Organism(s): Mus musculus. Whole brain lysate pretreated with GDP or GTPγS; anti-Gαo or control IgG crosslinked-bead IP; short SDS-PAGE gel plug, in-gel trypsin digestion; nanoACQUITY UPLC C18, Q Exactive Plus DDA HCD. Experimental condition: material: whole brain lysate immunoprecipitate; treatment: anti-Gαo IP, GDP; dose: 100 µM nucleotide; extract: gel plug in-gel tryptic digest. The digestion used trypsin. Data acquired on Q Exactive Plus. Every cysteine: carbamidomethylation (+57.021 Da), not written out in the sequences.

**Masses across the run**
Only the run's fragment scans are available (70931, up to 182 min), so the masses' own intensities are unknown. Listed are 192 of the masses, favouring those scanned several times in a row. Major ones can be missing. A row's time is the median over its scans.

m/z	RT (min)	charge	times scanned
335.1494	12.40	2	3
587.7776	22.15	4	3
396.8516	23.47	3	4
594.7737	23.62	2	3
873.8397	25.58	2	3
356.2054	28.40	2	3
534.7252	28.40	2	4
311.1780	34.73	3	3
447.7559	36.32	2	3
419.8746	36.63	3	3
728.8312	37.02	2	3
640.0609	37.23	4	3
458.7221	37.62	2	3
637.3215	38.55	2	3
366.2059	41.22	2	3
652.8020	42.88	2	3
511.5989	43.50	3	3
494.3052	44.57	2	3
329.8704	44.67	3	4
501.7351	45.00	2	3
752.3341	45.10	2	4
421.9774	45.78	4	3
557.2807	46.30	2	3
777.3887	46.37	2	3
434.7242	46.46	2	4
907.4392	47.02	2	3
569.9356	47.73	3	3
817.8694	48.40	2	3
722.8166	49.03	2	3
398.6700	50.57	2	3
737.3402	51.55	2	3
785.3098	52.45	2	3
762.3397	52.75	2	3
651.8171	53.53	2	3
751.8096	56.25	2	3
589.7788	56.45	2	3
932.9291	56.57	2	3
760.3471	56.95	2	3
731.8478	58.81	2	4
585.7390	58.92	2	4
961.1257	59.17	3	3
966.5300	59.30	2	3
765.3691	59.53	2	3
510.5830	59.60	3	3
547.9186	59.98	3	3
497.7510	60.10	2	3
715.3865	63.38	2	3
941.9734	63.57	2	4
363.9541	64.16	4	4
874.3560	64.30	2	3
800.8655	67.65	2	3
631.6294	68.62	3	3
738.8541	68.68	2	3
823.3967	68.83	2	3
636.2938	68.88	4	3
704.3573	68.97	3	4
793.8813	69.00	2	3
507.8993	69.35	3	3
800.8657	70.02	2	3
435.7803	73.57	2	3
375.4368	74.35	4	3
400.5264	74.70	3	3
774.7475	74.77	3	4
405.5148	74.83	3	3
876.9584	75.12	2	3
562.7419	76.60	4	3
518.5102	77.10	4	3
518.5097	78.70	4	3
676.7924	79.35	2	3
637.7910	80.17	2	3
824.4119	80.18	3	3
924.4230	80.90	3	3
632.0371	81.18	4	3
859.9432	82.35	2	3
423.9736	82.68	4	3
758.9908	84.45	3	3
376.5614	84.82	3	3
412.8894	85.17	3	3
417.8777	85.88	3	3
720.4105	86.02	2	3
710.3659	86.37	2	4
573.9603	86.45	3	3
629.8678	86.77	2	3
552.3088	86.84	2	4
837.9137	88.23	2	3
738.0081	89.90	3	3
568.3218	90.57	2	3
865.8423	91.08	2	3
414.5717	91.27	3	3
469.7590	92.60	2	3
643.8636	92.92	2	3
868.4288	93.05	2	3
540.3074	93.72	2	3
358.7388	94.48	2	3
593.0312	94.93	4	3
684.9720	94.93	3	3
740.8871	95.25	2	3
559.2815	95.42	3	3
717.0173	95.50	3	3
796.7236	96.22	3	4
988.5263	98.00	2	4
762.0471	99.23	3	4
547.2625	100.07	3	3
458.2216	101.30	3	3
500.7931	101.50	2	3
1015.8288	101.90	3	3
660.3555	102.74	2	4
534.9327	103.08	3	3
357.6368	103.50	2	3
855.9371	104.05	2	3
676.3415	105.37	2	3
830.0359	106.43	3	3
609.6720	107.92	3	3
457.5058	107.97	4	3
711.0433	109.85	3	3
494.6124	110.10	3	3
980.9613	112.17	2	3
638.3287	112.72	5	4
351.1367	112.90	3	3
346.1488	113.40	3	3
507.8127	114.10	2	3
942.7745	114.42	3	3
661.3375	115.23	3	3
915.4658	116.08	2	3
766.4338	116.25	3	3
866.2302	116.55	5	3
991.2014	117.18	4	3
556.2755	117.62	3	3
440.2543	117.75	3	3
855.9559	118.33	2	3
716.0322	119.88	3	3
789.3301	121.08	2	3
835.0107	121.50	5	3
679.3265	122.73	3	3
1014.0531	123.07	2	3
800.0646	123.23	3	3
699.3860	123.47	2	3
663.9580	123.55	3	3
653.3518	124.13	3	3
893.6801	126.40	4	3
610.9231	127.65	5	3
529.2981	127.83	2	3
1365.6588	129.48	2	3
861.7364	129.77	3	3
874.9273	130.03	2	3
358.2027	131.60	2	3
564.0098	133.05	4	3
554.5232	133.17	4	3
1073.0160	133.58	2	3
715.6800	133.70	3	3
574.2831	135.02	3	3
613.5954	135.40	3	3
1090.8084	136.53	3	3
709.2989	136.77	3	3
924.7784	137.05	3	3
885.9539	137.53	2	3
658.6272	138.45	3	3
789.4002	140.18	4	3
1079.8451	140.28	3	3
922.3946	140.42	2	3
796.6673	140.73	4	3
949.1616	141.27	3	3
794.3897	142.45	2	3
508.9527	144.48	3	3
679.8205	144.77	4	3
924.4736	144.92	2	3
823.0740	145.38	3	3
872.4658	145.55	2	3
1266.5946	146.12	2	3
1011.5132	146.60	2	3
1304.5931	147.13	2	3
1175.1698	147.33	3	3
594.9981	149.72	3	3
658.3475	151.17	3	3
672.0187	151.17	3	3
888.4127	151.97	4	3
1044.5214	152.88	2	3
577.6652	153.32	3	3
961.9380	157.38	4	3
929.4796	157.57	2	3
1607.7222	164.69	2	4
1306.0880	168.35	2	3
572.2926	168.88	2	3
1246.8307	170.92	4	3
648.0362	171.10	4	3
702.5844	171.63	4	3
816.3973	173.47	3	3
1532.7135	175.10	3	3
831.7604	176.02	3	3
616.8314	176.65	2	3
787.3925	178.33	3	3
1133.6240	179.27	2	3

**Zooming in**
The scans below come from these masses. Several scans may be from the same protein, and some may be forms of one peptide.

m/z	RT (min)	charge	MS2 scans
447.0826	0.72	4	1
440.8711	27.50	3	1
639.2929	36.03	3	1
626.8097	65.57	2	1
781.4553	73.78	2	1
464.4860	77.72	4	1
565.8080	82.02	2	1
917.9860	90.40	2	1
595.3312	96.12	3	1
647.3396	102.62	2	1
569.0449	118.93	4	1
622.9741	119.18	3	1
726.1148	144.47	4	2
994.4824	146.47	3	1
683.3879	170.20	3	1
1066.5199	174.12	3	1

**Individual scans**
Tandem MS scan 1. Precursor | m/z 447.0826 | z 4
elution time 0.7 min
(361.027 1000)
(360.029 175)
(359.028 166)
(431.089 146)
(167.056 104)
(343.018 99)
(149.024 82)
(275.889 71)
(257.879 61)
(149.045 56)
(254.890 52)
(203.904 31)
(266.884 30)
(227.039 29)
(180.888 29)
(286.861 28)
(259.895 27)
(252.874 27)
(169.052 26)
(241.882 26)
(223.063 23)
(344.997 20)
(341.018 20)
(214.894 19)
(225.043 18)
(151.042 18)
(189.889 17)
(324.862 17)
Likeliest peptide: unassigned

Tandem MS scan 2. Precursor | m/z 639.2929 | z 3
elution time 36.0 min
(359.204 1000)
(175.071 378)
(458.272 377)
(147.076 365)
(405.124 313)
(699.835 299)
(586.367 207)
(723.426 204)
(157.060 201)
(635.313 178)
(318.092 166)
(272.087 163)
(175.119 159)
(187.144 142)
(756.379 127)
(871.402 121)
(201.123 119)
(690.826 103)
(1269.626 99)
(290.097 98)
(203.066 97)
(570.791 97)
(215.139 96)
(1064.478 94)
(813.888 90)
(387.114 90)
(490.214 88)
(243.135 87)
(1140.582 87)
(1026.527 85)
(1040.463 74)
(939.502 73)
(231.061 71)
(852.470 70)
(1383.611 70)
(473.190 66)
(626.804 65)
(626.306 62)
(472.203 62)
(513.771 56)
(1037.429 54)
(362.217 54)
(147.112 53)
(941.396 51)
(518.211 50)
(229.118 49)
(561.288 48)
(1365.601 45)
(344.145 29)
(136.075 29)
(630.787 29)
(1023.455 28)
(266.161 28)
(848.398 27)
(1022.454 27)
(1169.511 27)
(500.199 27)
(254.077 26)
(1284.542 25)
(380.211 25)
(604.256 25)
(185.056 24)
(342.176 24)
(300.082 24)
Likeliest peptide: SSDDLEENSSEHKVPSR - 99%
Source protein: Calmin (Clmn, Q8C5W0)
Annotated peaks:
m/z 359.204: y3
m/z 175.071: b2
m/z 458.272: y4
m/z 147.076: a2
m/z 405.124: b4
m/z 699.835: y12²⁺
m/z 586.367: y5
m/z 723.426: y6
m/z 157.060: b2-H2O
m/z 635.313: y11²⁺
m/z 318.092: int SDD
m/z 272.087: b3-H2O
m/z 175.119: y1
m/z 756.379: y13²⁺
m/z 871.402: y15²⁺
m/z 201.123: int DL-CO
m/z 690.826: y12-H2O²⁺
m/z 1269.626: y11
m/z 290.097: b3
m/z 203.066: int SD
m/z 570.791: y10²⁺
m/z 215.139: int LE-CO
m/z 813.888: y14²⁺
m/z 387.114: b4-H2O
m/z 490.214: a5
m/z 243.135: int LE
m/z 1140.582: y10
m/z 1026.527: y9
m/z 939.502: y8
m/z 231.061: int DD
m/z 852.470: y7
m/z 473.190: int DDLE
m/z 626.804: y11-NH3²⁺
m/z 626.306: y11-H2O²⁺
m/z 513.771: y9²⁺
m/z 362.217: y6²⁺
m/z 518.211: b5
m/z 229.118: int DL
m/z 344.145: int DDL
m/z 266.161: int HK
m/z 500.199: b5-H2O
m/z 185.056: int SD-H2O
m/z 342.176: y3-NH3
m/z 300.082: int SDD-H2O

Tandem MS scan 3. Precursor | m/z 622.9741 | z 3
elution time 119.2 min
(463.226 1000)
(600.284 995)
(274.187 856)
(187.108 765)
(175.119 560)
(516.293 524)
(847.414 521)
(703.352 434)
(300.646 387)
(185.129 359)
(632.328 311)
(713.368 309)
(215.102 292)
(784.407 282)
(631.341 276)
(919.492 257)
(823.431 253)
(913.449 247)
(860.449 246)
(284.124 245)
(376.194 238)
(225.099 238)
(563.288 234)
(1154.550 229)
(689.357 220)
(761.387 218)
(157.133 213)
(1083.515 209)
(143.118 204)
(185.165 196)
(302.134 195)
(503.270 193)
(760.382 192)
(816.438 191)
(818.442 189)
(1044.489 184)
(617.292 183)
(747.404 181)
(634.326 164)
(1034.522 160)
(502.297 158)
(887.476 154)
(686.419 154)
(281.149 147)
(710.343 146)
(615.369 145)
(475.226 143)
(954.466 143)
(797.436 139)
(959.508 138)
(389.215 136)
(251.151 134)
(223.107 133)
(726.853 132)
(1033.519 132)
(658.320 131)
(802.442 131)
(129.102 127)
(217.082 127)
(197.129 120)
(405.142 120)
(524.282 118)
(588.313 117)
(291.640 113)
Likeliest peptide: DVSLHSALMEAIHSSGGR - 99%
Source protein: Protein cordon-bleu (Cobl, Q5NBX1)
Annotated peaks:
m/z 463.226: y5
m/z 600.284: y6
m/z 187.108: a2
m/z 175.119: y1
m/z 300.646: y6²⁺
m/z 185.129: int AL
m/z 713.368: y7
m/z 215.102: b2
m/z 784.407: y8
m/z 823.431: b8
m/z 913.449: y9
m/z 284.124: b3-H2O
m/z 376.194: y4
m/z 225.099: int HS
m/z 1154.550: b11
m/z 157.133: int AL-CO
m/z 1083.515: b10
m/z 302.134: b3
m/z 1044.489: y10
m/z 634.326: b12²⁺
m/z 710.343: b7
m/z 954.466: b9
m/z 251.151: int LH
m/z 726.853: y14²⁺
m/z 658.320: y13²⁺
m/z 291.640: y6-H2O²⁺

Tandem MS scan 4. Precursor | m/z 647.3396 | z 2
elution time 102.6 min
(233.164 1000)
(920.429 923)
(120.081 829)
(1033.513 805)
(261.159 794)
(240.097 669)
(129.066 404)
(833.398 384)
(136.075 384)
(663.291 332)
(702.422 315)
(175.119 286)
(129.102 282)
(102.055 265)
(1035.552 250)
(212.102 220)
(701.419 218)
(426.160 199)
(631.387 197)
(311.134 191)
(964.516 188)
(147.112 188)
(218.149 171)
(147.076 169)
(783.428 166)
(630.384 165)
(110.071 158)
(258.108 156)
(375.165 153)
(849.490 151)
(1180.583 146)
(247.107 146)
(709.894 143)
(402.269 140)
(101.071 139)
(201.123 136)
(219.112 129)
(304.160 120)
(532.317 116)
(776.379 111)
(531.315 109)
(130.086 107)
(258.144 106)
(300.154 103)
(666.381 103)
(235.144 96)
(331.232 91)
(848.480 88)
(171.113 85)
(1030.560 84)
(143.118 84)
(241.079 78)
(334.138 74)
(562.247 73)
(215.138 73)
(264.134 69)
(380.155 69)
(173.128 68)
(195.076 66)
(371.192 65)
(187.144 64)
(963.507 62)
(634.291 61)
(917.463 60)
Likeliest peptide: IFLSGITEEER - 99%
Source protein: SH3 and multiple ankyrin repeat domains protein 2 (Shank2, Q80Z38)
Annotated peaks:
m/z 233.164: a2
m/z 920.429: y8
m/z 120.081: imm(F)
m/z 1033.513: y9
m/z 261.159: b2
m/z 833.398: y7
m/z 663.291: y5
m/z 175.119: y1
m/z 102.055: imm(E)
m/z 1180.583: y10
m/z 201.123: int LS
m/z 304.160: y2
m/z 776.379: y6
m/z 258.144: int LSG
m/z 171.113: int GI
m/z 143.118: int GI-CO
m/z 562.247: y4
m/z 215.138: int IT
m/z 173.128: int LS-CO
m/z 187.144: int IT-CO

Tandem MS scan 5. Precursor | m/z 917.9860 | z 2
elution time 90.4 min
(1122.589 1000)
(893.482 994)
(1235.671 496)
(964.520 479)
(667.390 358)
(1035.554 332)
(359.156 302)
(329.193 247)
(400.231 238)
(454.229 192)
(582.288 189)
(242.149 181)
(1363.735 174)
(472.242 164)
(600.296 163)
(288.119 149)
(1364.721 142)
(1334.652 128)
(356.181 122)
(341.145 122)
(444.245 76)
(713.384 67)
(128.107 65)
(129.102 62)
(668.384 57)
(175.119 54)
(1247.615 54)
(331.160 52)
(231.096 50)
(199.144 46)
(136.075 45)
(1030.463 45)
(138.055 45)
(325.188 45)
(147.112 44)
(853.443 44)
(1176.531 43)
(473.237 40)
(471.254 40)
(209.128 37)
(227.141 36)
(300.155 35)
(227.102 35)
Likeliest peptide: TEGALQISAAPEPAVAPGR - 99%
Source protein: SH3 and multiple ankyrin repeat domains protein 2 (Shank2, Q80Z38)
Annotated peaks:
m/z 1122.589: y12
m/z 893.482: y9
m/z 1235.671: y13
m/z 964.520: y10
m/z 667.390: y7
m/z 1035.554: y11
m/z 359.156: b4
m/z 329.193: y3
m/z 400.231: y4
m/z 454.229: b5-H2O
m/z 582.288: b6-H2O
m/z 242.149: int LQ
m/z 1363.735: y14
m/z 472.242: b5
m/z 600.296: b6
m/z 288.119: b3
m/z 341.145: b4-H2O
m/z 444.245: a5
m/z 713.384: b7
m/z 175.119: y1
m/z 1247.615: b13-H2O
m/z 331.160: a4
m/z 231.096: b2
m/z 325.188: int VAPG
m/z 853.443: b9-H2O
m/z 227.102: int PE

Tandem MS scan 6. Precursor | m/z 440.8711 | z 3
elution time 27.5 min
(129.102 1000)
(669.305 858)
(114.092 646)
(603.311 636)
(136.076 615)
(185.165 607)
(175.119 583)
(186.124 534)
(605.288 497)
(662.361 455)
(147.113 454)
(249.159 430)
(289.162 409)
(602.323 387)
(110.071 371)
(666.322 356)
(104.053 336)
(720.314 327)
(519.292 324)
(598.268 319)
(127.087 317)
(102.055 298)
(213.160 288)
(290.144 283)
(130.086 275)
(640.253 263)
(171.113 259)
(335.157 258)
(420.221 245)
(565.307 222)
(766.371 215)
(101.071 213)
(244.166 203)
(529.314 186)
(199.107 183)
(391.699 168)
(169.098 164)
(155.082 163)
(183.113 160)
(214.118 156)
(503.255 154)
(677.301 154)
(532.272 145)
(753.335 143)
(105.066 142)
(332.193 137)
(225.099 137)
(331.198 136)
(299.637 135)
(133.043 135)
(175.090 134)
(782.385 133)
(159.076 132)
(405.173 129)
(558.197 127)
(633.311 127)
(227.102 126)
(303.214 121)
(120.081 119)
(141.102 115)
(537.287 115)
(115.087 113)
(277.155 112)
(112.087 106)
Likeliest peptide: TPGNCEPPHSPK - 90%
Source protein: Protein cordon-bleu (Cobl, Q5NBX1)
Annotated peaks:
m/z 129.102: y1-H2O
m/z 662.361: y6
m/z 147.113: y1
m/z 110.071: imm(H)
m/z 102.055: imm(E)
m/z 130.086: y1-NH3
m/z 171.113: a2
m/z 565.307: y5
m/z 244.166: y2
m/z 199.107: b2
m/z 331.198: y3
m/z 133.043: imm(C(cam))

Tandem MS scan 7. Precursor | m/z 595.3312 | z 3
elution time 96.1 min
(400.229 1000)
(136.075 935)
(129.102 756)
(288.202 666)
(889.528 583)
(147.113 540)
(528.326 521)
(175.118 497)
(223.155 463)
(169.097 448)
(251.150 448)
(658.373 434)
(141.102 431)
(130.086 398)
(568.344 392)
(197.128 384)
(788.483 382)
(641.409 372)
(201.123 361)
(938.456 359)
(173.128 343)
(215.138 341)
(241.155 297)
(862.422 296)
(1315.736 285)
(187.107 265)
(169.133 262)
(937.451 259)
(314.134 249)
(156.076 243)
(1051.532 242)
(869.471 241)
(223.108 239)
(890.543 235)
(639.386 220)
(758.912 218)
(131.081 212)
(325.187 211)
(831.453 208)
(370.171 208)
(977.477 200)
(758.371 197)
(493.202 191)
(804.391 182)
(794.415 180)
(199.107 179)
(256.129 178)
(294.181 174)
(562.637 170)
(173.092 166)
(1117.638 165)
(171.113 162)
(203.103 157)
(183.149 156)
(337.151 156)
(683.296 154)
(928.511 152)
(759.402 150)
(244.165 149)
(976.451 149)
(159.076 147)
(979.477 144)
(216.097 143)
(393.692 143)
Likeliest peptide: VPASNPTDITFLKPQR - 99%
Source protein: Protein cordon-bleu (Cobl, Q5NBX1)
Annotated peaks:
m/z 400.229: y3
m/z 889.528: y7
m/z 528.326: y4
m/z 175.118: y1
m/z 658.373: y11²⁺
m/z 197.128: b2
m/z 788.483: y6
m/z 641.409: y5
m/z 1315.736: y11
m/z 169.133: a2
m/z 314.134: int PTD
m/z 758.912: y13²⁺
m/z 370.171: int PASN
m/z 256.129: int PAS
m/z 1117.638: y9
m/z 979.477: b10-NH3

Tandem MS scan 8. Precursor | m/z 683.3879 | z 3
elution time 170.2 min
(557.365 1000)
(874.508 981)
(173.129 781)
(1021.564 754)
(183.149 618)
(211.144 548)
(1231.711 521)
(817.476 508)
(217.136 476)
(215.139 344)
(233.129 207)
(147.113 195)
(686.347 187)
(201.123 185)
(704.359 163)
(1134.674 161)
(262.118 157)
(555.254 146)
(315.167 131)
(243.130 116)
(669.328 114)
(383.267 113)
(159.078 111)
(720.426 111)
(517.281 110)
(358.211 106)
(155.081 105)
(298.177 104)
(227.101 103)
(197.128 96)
Likeliest peptide: ELFNSIIPLFGPYPSLLK - 99%
Source protein: Dedicator of cytokinesis protein 4 (Dock4, P59764)
Annotated peaks:
m/z 557.365: y5
m/z 874.508: y8
m/z 173.129: int SI-CO
m/z 1021.564: y9
m/z 183.149: int IP-CO
m/z 211.144: int IP
m/z 1231.711: y11
m/z 817.476: y7
m/z 215.139: a2
m/z 147.113: y1
m/z 686.347: b6-H2O
m/z 201.123: int SI
m/z 704.359: b6
m/z 1134.674: y10
m/z 262.118: int FN
m/z 315.167: int NSI
m/z 243.130: b2
m/z 720.426: y6
m/z 358.211: int PLF
m/z 155.081: int GP
m/z 298.177: int PSL

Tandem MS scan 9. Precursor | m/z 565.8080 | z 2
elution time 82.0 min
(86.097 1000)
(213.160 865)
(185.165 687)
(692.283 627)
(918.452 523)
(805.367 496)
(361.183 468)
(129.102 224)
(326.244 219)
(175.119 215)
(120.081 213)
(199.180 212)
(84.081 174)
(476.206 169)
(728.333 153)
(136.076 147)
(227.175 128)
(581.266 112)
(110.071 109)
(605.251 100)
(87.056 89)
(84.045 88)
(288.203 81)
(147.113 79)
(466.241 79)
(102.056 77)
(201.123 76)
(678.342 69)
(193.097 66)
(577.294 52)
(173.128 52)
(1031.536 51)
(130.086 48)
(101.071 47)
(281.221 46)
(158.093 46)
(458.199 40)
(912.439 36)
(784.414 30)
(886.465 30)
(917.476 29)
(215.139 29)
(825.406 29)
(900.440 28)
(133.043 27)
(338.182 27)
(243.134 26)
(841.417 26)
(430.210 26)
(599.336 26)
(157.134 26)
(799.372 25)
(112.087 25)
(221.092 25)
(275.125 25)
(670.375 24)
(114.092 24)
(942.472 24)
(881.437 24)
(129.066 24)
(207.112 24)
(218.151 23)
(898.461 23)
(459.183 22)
Likeliest peptide: VLLLSEN[Deamidated]GER - 99%
Source protein: Calmin (Clmn, Q8C5W0)
Annotated peaks:
m/z 86.097: imm(L/I)
m/z 213.160: b2
m/z 185.165: a2
m/z 692.283: y6
m/z 918.452: y8
m/z 805.367: y7
m/z 361.183: y3
m/z 326.244: b3
m/z 175.119: y1
m/z 199.180: int LL-CO
m/z 476.206: y4
m/z 227.175: int LL
m/z 605.251: y5
m/z 84.045: imm(E-H2O)
m/z 102.056: imm(E)
m/z 201.123: int LS
m/z 173.128: int LS-CO
m/z 1031.536: y9
m/z 158.093: y1-NH3
m/z 458.199: y4-H2O
m/z 900.440: y8-H2O
m/z 112.087: imm(R-NH3)
m/z 459.183: y4-NH3

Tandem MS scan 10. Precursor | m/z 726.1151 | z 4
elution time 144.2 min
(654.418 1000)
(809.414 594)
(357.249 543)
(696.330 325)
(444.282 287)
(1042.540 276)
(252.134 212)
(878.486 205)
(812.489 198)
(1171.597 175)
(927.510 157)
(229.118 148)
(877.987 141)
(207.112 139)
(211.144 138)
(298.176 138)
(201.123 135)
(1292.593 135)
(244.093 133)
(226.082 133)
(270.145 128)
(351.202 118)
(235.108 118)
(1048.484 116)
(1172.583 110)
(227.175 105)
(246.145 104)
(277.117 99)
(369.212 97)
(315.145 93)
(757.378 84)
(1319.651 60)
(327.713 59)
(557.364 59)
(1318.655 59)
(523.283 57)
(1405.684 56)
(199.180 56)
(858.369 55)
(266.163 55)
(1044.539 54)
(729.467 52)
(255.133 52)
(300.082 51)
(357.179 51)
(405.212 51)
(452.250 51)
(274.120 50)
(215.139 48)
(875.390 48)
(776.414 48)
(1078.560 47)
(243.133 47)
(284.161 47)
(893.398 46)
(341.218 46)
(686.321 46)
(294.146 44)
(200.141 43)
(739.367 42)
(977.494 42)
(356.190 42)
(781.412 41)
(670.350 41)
Likeliest peptide: HKSDVEIPATVTAFSFEDDSAPLSPLK - 99%
Source protein: Gamma-adducin (Add3, Q9QYB5)
Annotated peaks:
m/z 654.418: y6
m/z 809.414: b7
m/z 357.249: y3
m/z 696.330: b6
m/z 444.282: y4
m/z 1042.540: y10
m/z 252.134: int PAT-H2O
m/z 812.489: y8
m/z 927.510: y9
m/z 229.118: int VE
m/z 207.112: int FS-CO
m/z 211.144: int IP
m/z 298.176: int PLS
m/z 201.123: int TV
m/z 270.145: int PAT
m/z 235.108: int FS
m/z 277.117: int FE
m/z 369.212: int PATV
m/z 1319.651: y12 iso1
m/z 327.713: y6²⁺
m/z 557.364: y5
m/z 1318.655: y12
m/z 1405.684: y13
m/z 266.163: b2
m/z 405.212: b7²⁺
m/z 215.139: int EI-CO
m/z 1078.560: b10
m/z 243.133: int EI

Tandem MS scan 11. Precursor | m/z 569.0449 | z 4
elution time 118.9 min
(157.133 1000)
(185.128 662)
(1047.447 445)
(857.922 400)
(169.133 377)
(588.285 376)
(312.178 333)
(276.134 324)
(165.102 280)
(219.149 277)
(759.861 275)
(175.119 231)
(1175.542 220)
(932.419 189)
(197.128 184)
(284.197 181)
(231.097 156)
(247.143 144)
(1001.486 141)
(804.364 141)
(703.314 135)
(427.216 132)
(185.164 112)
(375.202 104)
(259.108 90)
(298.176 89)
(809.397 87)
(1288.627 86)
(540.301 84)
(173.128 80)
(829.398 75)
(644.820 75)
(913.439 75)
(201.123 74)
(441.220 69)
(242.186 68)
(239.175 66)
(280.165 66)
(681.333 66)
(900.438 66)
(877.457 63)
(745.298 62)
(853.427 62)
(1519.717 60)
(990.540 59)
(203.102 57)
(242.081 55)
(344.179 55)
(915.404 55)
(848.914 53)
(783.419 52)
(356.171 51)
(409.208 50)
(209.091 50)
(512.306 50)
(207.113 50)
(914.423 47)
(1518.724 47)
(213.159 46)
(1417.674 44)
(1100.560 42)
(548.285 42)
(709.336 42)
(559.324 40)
Likeliest peptide: ALVFQPVTELKDQTDFEHR - 99%
Source protein: ATP-dependent 6-phosphofructokinase, muscle type (Pfkm, P47857)
Annotated peaks:
m/z 157.133: a2
m/z 185.128: b2
m/z 1047.447: y8
m/z 857.922: y14²⁺
m/z 169.133: int PV-CO
m/z 588.285: y4
m/z 312.178: y2
m/z 276.134: int FQ
m/z 219.149: int VF-CO
m/z 759.861: y12²⁺
m/z 175.119: y1
m/z 1175.542: y9
m/z 932.419: y7
m/z 197.128: int PV
m/z 284.197: b3
m/z 231.097: int TE
m/z 247.143: int VF
m/z 804.364: y6
m/z 703.314: y5
m/z 427.216: int PVTE
m/z 185.164: int LV-CO
m/z 375.202: int VFQ
m/z 298.176: int PVT
m/z 809.397: y13²⁺
m/z 1288.627: y10
m/z 540.301: int PVTEL
m/z 173.128: int VT-CO
m/z 644.820: y10²⁺
m/z 913.439: y15-NH3²⁺
m/z 201.123: int VT
m/z 441.220: y3
m/z 242.186: int LK
m/z 280.165: int PVT-H2O
m/z 1519.717: y12 iso1
m/z 203.102: int TE-CO
m/z 344.179: int TEL
m/z 848.914: y14-H2O²⁺
m/z 1518.724: y12
m/z 213.159: int LV
m/z 1417.674: y11
m/z 709.336: y11²⁺
m/z 559.324: b5

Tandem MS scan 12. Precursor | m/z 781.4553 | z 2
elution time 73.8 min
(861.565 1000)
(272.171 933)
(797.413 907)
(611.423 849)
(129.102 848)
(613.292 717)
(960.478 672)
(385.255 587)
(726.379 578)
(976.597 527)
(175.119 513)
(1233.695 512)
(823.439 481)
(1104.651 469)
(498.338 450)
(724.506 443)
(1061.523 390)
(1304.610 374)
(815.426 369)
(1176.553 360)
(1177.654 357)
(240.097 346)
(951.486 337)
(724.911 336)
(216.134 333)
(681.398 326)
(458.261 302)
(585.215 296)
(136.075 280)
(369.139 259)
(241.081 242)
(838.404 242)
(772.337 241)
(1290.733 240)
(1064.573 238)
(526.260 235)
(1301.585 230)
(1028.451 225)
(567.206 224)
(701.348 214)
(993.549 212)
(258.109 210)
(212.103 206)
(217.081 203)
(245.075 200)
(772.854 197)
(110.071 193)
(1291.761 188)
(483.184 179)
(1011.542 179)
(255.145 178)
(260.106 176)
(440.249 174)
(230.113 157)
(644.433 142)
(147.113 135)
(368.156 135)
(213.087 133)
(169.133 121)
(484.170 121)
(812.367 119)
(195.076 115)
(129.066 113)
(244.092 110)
Likeliest peptide: ISKEQDHIIIIPR - 99%
Source protein: Gamma-adducin (Add3, Q9QYB5)
Annotated peaks:
m/z 861.565: y7
m/z 272.171: y2
m/z 611.423: y5
m/z 385.255: y3
m/z 976.597: y8
m/z 175.119: y1
m/z 1233.695: y10
m/z 1104.651: y9
m/z 498.338: y4
m/z 724.506: y6
m/z 1177.654: b10
m/z 240.097: int EQ-H2O
m/z 951.486: b8
m/z 724.911: y12²⁺
m/z 216.134: int SK
m/z 681.398: y11²⁺
m/z 458.261: b4
m/z 838.404: b7
m/z 1290.733: b11
m/z 1064.573: b9
m/z 701.348: b6
m/z 258.109: int EQ
m/z 110.071: imm(H)
m/z 255.145: y2-NH3
m/z 440.249: b4-H2O
m/z 230.113: int EQ-CO
m/z 244.092: int QD

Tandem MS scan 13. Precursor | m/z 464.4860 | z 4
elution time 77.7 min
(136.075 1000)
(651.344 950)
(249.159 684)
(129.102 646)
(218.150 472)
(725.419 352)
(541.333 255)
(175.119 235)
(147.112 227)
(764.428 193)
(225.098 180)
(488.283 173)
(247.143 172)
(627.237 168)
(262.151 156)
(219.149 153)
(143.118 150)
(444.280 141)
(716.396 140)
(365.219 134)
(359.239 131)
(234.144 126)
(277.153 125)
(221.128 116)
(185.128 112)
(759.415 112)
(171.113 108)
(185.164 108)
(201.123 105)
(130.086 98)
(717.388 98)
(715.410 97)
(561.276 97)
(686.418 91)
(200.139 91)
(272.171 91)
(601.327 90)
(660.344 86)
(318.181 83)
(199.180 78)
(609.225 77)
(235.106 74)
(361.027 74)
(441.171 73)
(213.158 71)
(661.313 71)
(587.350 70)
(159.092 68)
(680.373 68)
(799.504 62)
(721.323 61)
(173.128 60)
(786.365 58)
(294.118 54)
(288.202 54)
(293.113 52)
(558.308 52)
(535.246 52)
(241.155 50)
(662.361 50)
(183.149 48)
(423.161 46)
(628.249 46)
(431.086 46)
Likeliest peptide: SHSEEGLDFKPSPPLSK - 99%
Source protein: Calmin (Clmn, Q8C5W0)
Annotated peaks:
m/z 129.102: y1-H2O
m/z 725.419: y7
m/z 541.333: y5
m/z 147.112: y1
m/z 225.098: b2
m/z 627.237: b6
m/z 444.280: y4
m/z 234.144: y2
m/z 130.086: y1-NH3
m/z 609.225: b6-H2O
m/z 441.171: b4
m/z 294.118: b3-H2O
m/z 558.308: y10²⁺
m/z 423.161: b4-H2O

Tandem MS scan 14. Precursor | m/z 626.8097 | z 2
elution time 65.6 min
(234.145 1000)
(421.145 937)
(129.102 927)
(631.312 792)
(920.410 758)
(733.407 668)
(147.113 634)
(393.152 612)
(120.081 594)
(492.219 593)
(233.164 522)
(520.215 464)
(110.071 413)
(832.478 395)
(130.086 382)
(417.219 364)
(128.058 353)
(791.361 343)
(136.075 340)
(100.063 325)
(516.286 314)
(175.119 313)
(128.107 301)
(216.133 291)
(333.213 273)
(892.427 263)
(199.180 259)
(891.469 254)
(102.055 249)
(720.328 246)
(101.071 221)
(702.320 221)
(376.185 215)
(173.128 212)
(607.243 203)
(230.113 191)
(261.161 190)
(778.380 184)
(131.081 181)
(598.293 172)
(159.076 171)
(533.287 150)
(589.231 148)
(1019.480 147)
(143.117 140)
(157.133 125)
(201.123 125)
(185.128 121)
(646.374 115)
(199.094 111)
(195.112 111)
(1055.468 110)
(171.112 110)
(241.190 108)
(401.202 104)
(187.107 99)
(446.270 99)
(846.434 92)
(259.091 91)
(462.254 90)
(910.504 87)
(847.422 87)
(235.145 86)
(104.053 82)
Likeliest peptide: [Gln->pyro-Glu]-QDGHVSLAEVSK - 99%
Source protein: Calmin (Clmn, Q8C5W0)
Annotated peaks:
m/z 234.145: y2
m/z 421.145: b4
m/z 129.102: y1-H2O
m/z 920.410: b9
m/z 733.407: y7
m/z 147.113: y1
m/z 393.152: a4
m/z 492.219: a5
m/z 520.215: b5
m/z 110.071: imm(H)
m/z 832.478: y8
m/z 130.086: y1-NH3
m/z 791.361: b8
m/z 216.133: y2-H2O
m/z 333.213: y3
m/z 102.055: imm(E)
m/z 720.328: b7
m/z 101.071: imm(Q)
m/z 702.320: b7-H2O
m/z 173.128: int SL-CO
m/z 607.243: b6
m/z 533.287: y5
m/z 589.231: b6-H2O
m/z 1019.480: b10
m/z 157.133: int LA-CO
m/z 201.123: int SL
m/z 185.128: int LA
m/z 646.374: y6
m/z 401.202: int SLAE
m/z 187.107: int VS
m/z 462.254: y4

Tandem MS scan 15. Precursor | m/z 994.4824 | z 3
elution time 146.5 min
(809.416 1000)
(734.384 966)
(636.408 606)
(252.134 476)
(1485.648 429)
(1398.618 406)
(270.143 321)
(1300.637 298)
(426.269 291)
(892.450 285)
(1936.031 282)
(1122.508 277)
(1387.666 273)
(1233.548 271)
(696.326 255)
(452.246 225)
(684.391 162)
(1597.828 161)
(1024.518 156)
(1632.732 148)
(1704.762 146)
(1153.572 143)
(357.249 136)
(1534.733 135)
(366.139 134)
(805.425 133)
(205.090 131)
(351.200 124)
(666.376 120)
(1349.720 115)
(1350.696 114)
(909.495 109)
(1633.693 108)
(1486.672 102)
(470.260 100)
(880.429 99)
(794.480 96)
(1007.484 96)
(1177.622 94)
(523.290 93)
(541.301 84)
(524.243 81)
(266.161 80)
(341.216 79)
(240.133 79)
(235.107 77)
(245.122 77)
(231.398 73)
Compared with scan 10, this peptide measures about 79.99 Da heavier. Recurring here: that scan's b2, b6, b7 and y3. Moved by the same mass: scan 10's y9 to 1007.484, y13 to 1485.648.
Likeliest peptide: HKSDVEIPATVTAFSFEDDSAPLS[Phospho]PLK - 99%
Source protein: Gamma-adducin (Add3, Q9QYB5)
Annotated peaks:
m/z 809.416: b7
m/z 734.384: y6
m/z 636.408: y6-H3PO4
m/z 252.134: int PAT-H2O
m/z 1485.648: y13
m/z 1398.618: y12
m/z 270.143: int PAT
m/z 1300.637: y12-H3PO4
m/z 426.269: y4-H3PO4
m/z 892.450: y8
m/z 1122.508: y10
m/z 1387.666: y13-H3PO4
m/z 1233.548: y11-H2O
m/z 696.326: b6
m/z 1632.732: y14
m/z 1153.572: y11-H3PO4
m/z 357.249: y3
m/z 1534.733: y14-H3PO4
m/z 805.425: y7
m/z 1349.720: b13
m/z 909.495: y9-H3PO4
m/z 470.260: int PATVT
m/z 794.480: y8-H3PO4
m/z 1007.484: y9
m/z 1177.622: b11
m/z 541.301: int PATVTA
m/z 524.243: y4
m/z 266.161: b2
m/z 235.107: int FS

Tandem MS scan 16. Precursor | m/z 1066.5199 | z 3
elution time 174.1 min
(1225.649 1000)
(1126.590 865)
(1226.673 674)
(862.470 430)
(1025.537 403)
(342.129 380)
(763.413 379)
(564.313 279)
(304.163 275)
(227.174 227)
Likeliest peptide: LLEPEDIM[Oxidation]VDMPDEQSIVTYVAQFLER via the M+1 peak - 40%; alternatively LLEPEDIMVDM[Oxidation]PDEQSIVTYVAQFLER via the M+1 peak - 40%
Source protein: Calmin (Clmn, Q8C5W0), if the peptide is right
Annotated peaks for the first candidate:
m/z 1225.649: y10
m/z 1126.590: y9
m/z 862.470: y7
m/z 1025.537: y8
m/z 342.129: int PED
m/z 763.413: y6
m/z 564.313: y4
m/z 304.163: y2
m/z 227.174: b2

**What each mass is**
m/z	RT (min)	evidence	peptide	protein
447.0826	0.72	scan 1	unlabelled	-
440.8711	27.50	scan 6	TPGNCEPPHSPK	Cobl
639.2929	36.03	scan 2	SSDDLEENSSEHKVPSR	Clmn
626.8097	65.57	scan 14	[Gln->pyro-Glu]-QDGHVSLAEVSK	Clmn
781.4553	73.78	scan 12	ISKEQDHIIIIPR	Add3
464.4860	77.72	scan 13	SHSEEGLDFKPSPPLSK	Clmn
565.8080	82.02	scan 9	VLLLSEN[Deamidated]GER	Clmn
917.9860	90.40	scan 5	TEGALQISAAPEPAVAPGR	Shank2
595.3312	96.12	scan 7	VPASNPTDITFLKPQR	Cobl
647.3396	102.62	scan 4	IFLSGITEEER	Shank2
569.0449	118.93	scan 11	ALVFQPVTELKDQTDFEHR	Pfkm
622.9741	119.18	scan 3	DVSLHSALMEAIHSSGGR	Cobl
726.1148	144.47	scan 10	HKSDVEIPATVTAFSFEDDSAPLSPLK	Add3
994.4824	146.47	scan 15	HKSDVEIPATVTAFSFEDDSAPLS[Phospho]PLK	Add3
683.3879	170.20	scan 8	ELFNSIIPLFGPYPSLLK	Dock4
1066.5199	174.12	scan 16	LLEPEDIM[Oxidation]VDMPDEQSIVTYVAQFLER via the M+1 peak (only a guess)	Clmn, if the peptide is right

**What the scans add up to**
- Scans 2, 9, 13 and 14: 4 peptides of Calmin (Clmn, Q8C5W0). These scans cover residues 325-334, 463-474, 713-729 and 905-921 of its 1052 residues. Scan 16 may belong here too.
- Scans 3, 6 and 7: 3 peptides of Protein cordon-bleu (Cobl, Q5NBX1). These scans cover residues 923-938, 1119-1130 and 1182-1199 of its 1337 residues.
- Scans 4 and 5: 2 peptides of SH3 and multiple ankyrin repeat domains protein 2 (Shank2, Q80Z38). These scans cover residues 479-489 and 980-998 of its 1476 residues.
- Scans 10, 12 and 15: 2 peptides of Gamma-adducin (Add3, Q9QYB5). These scans cover residues 165-177 and 400-426 of its 706 residues.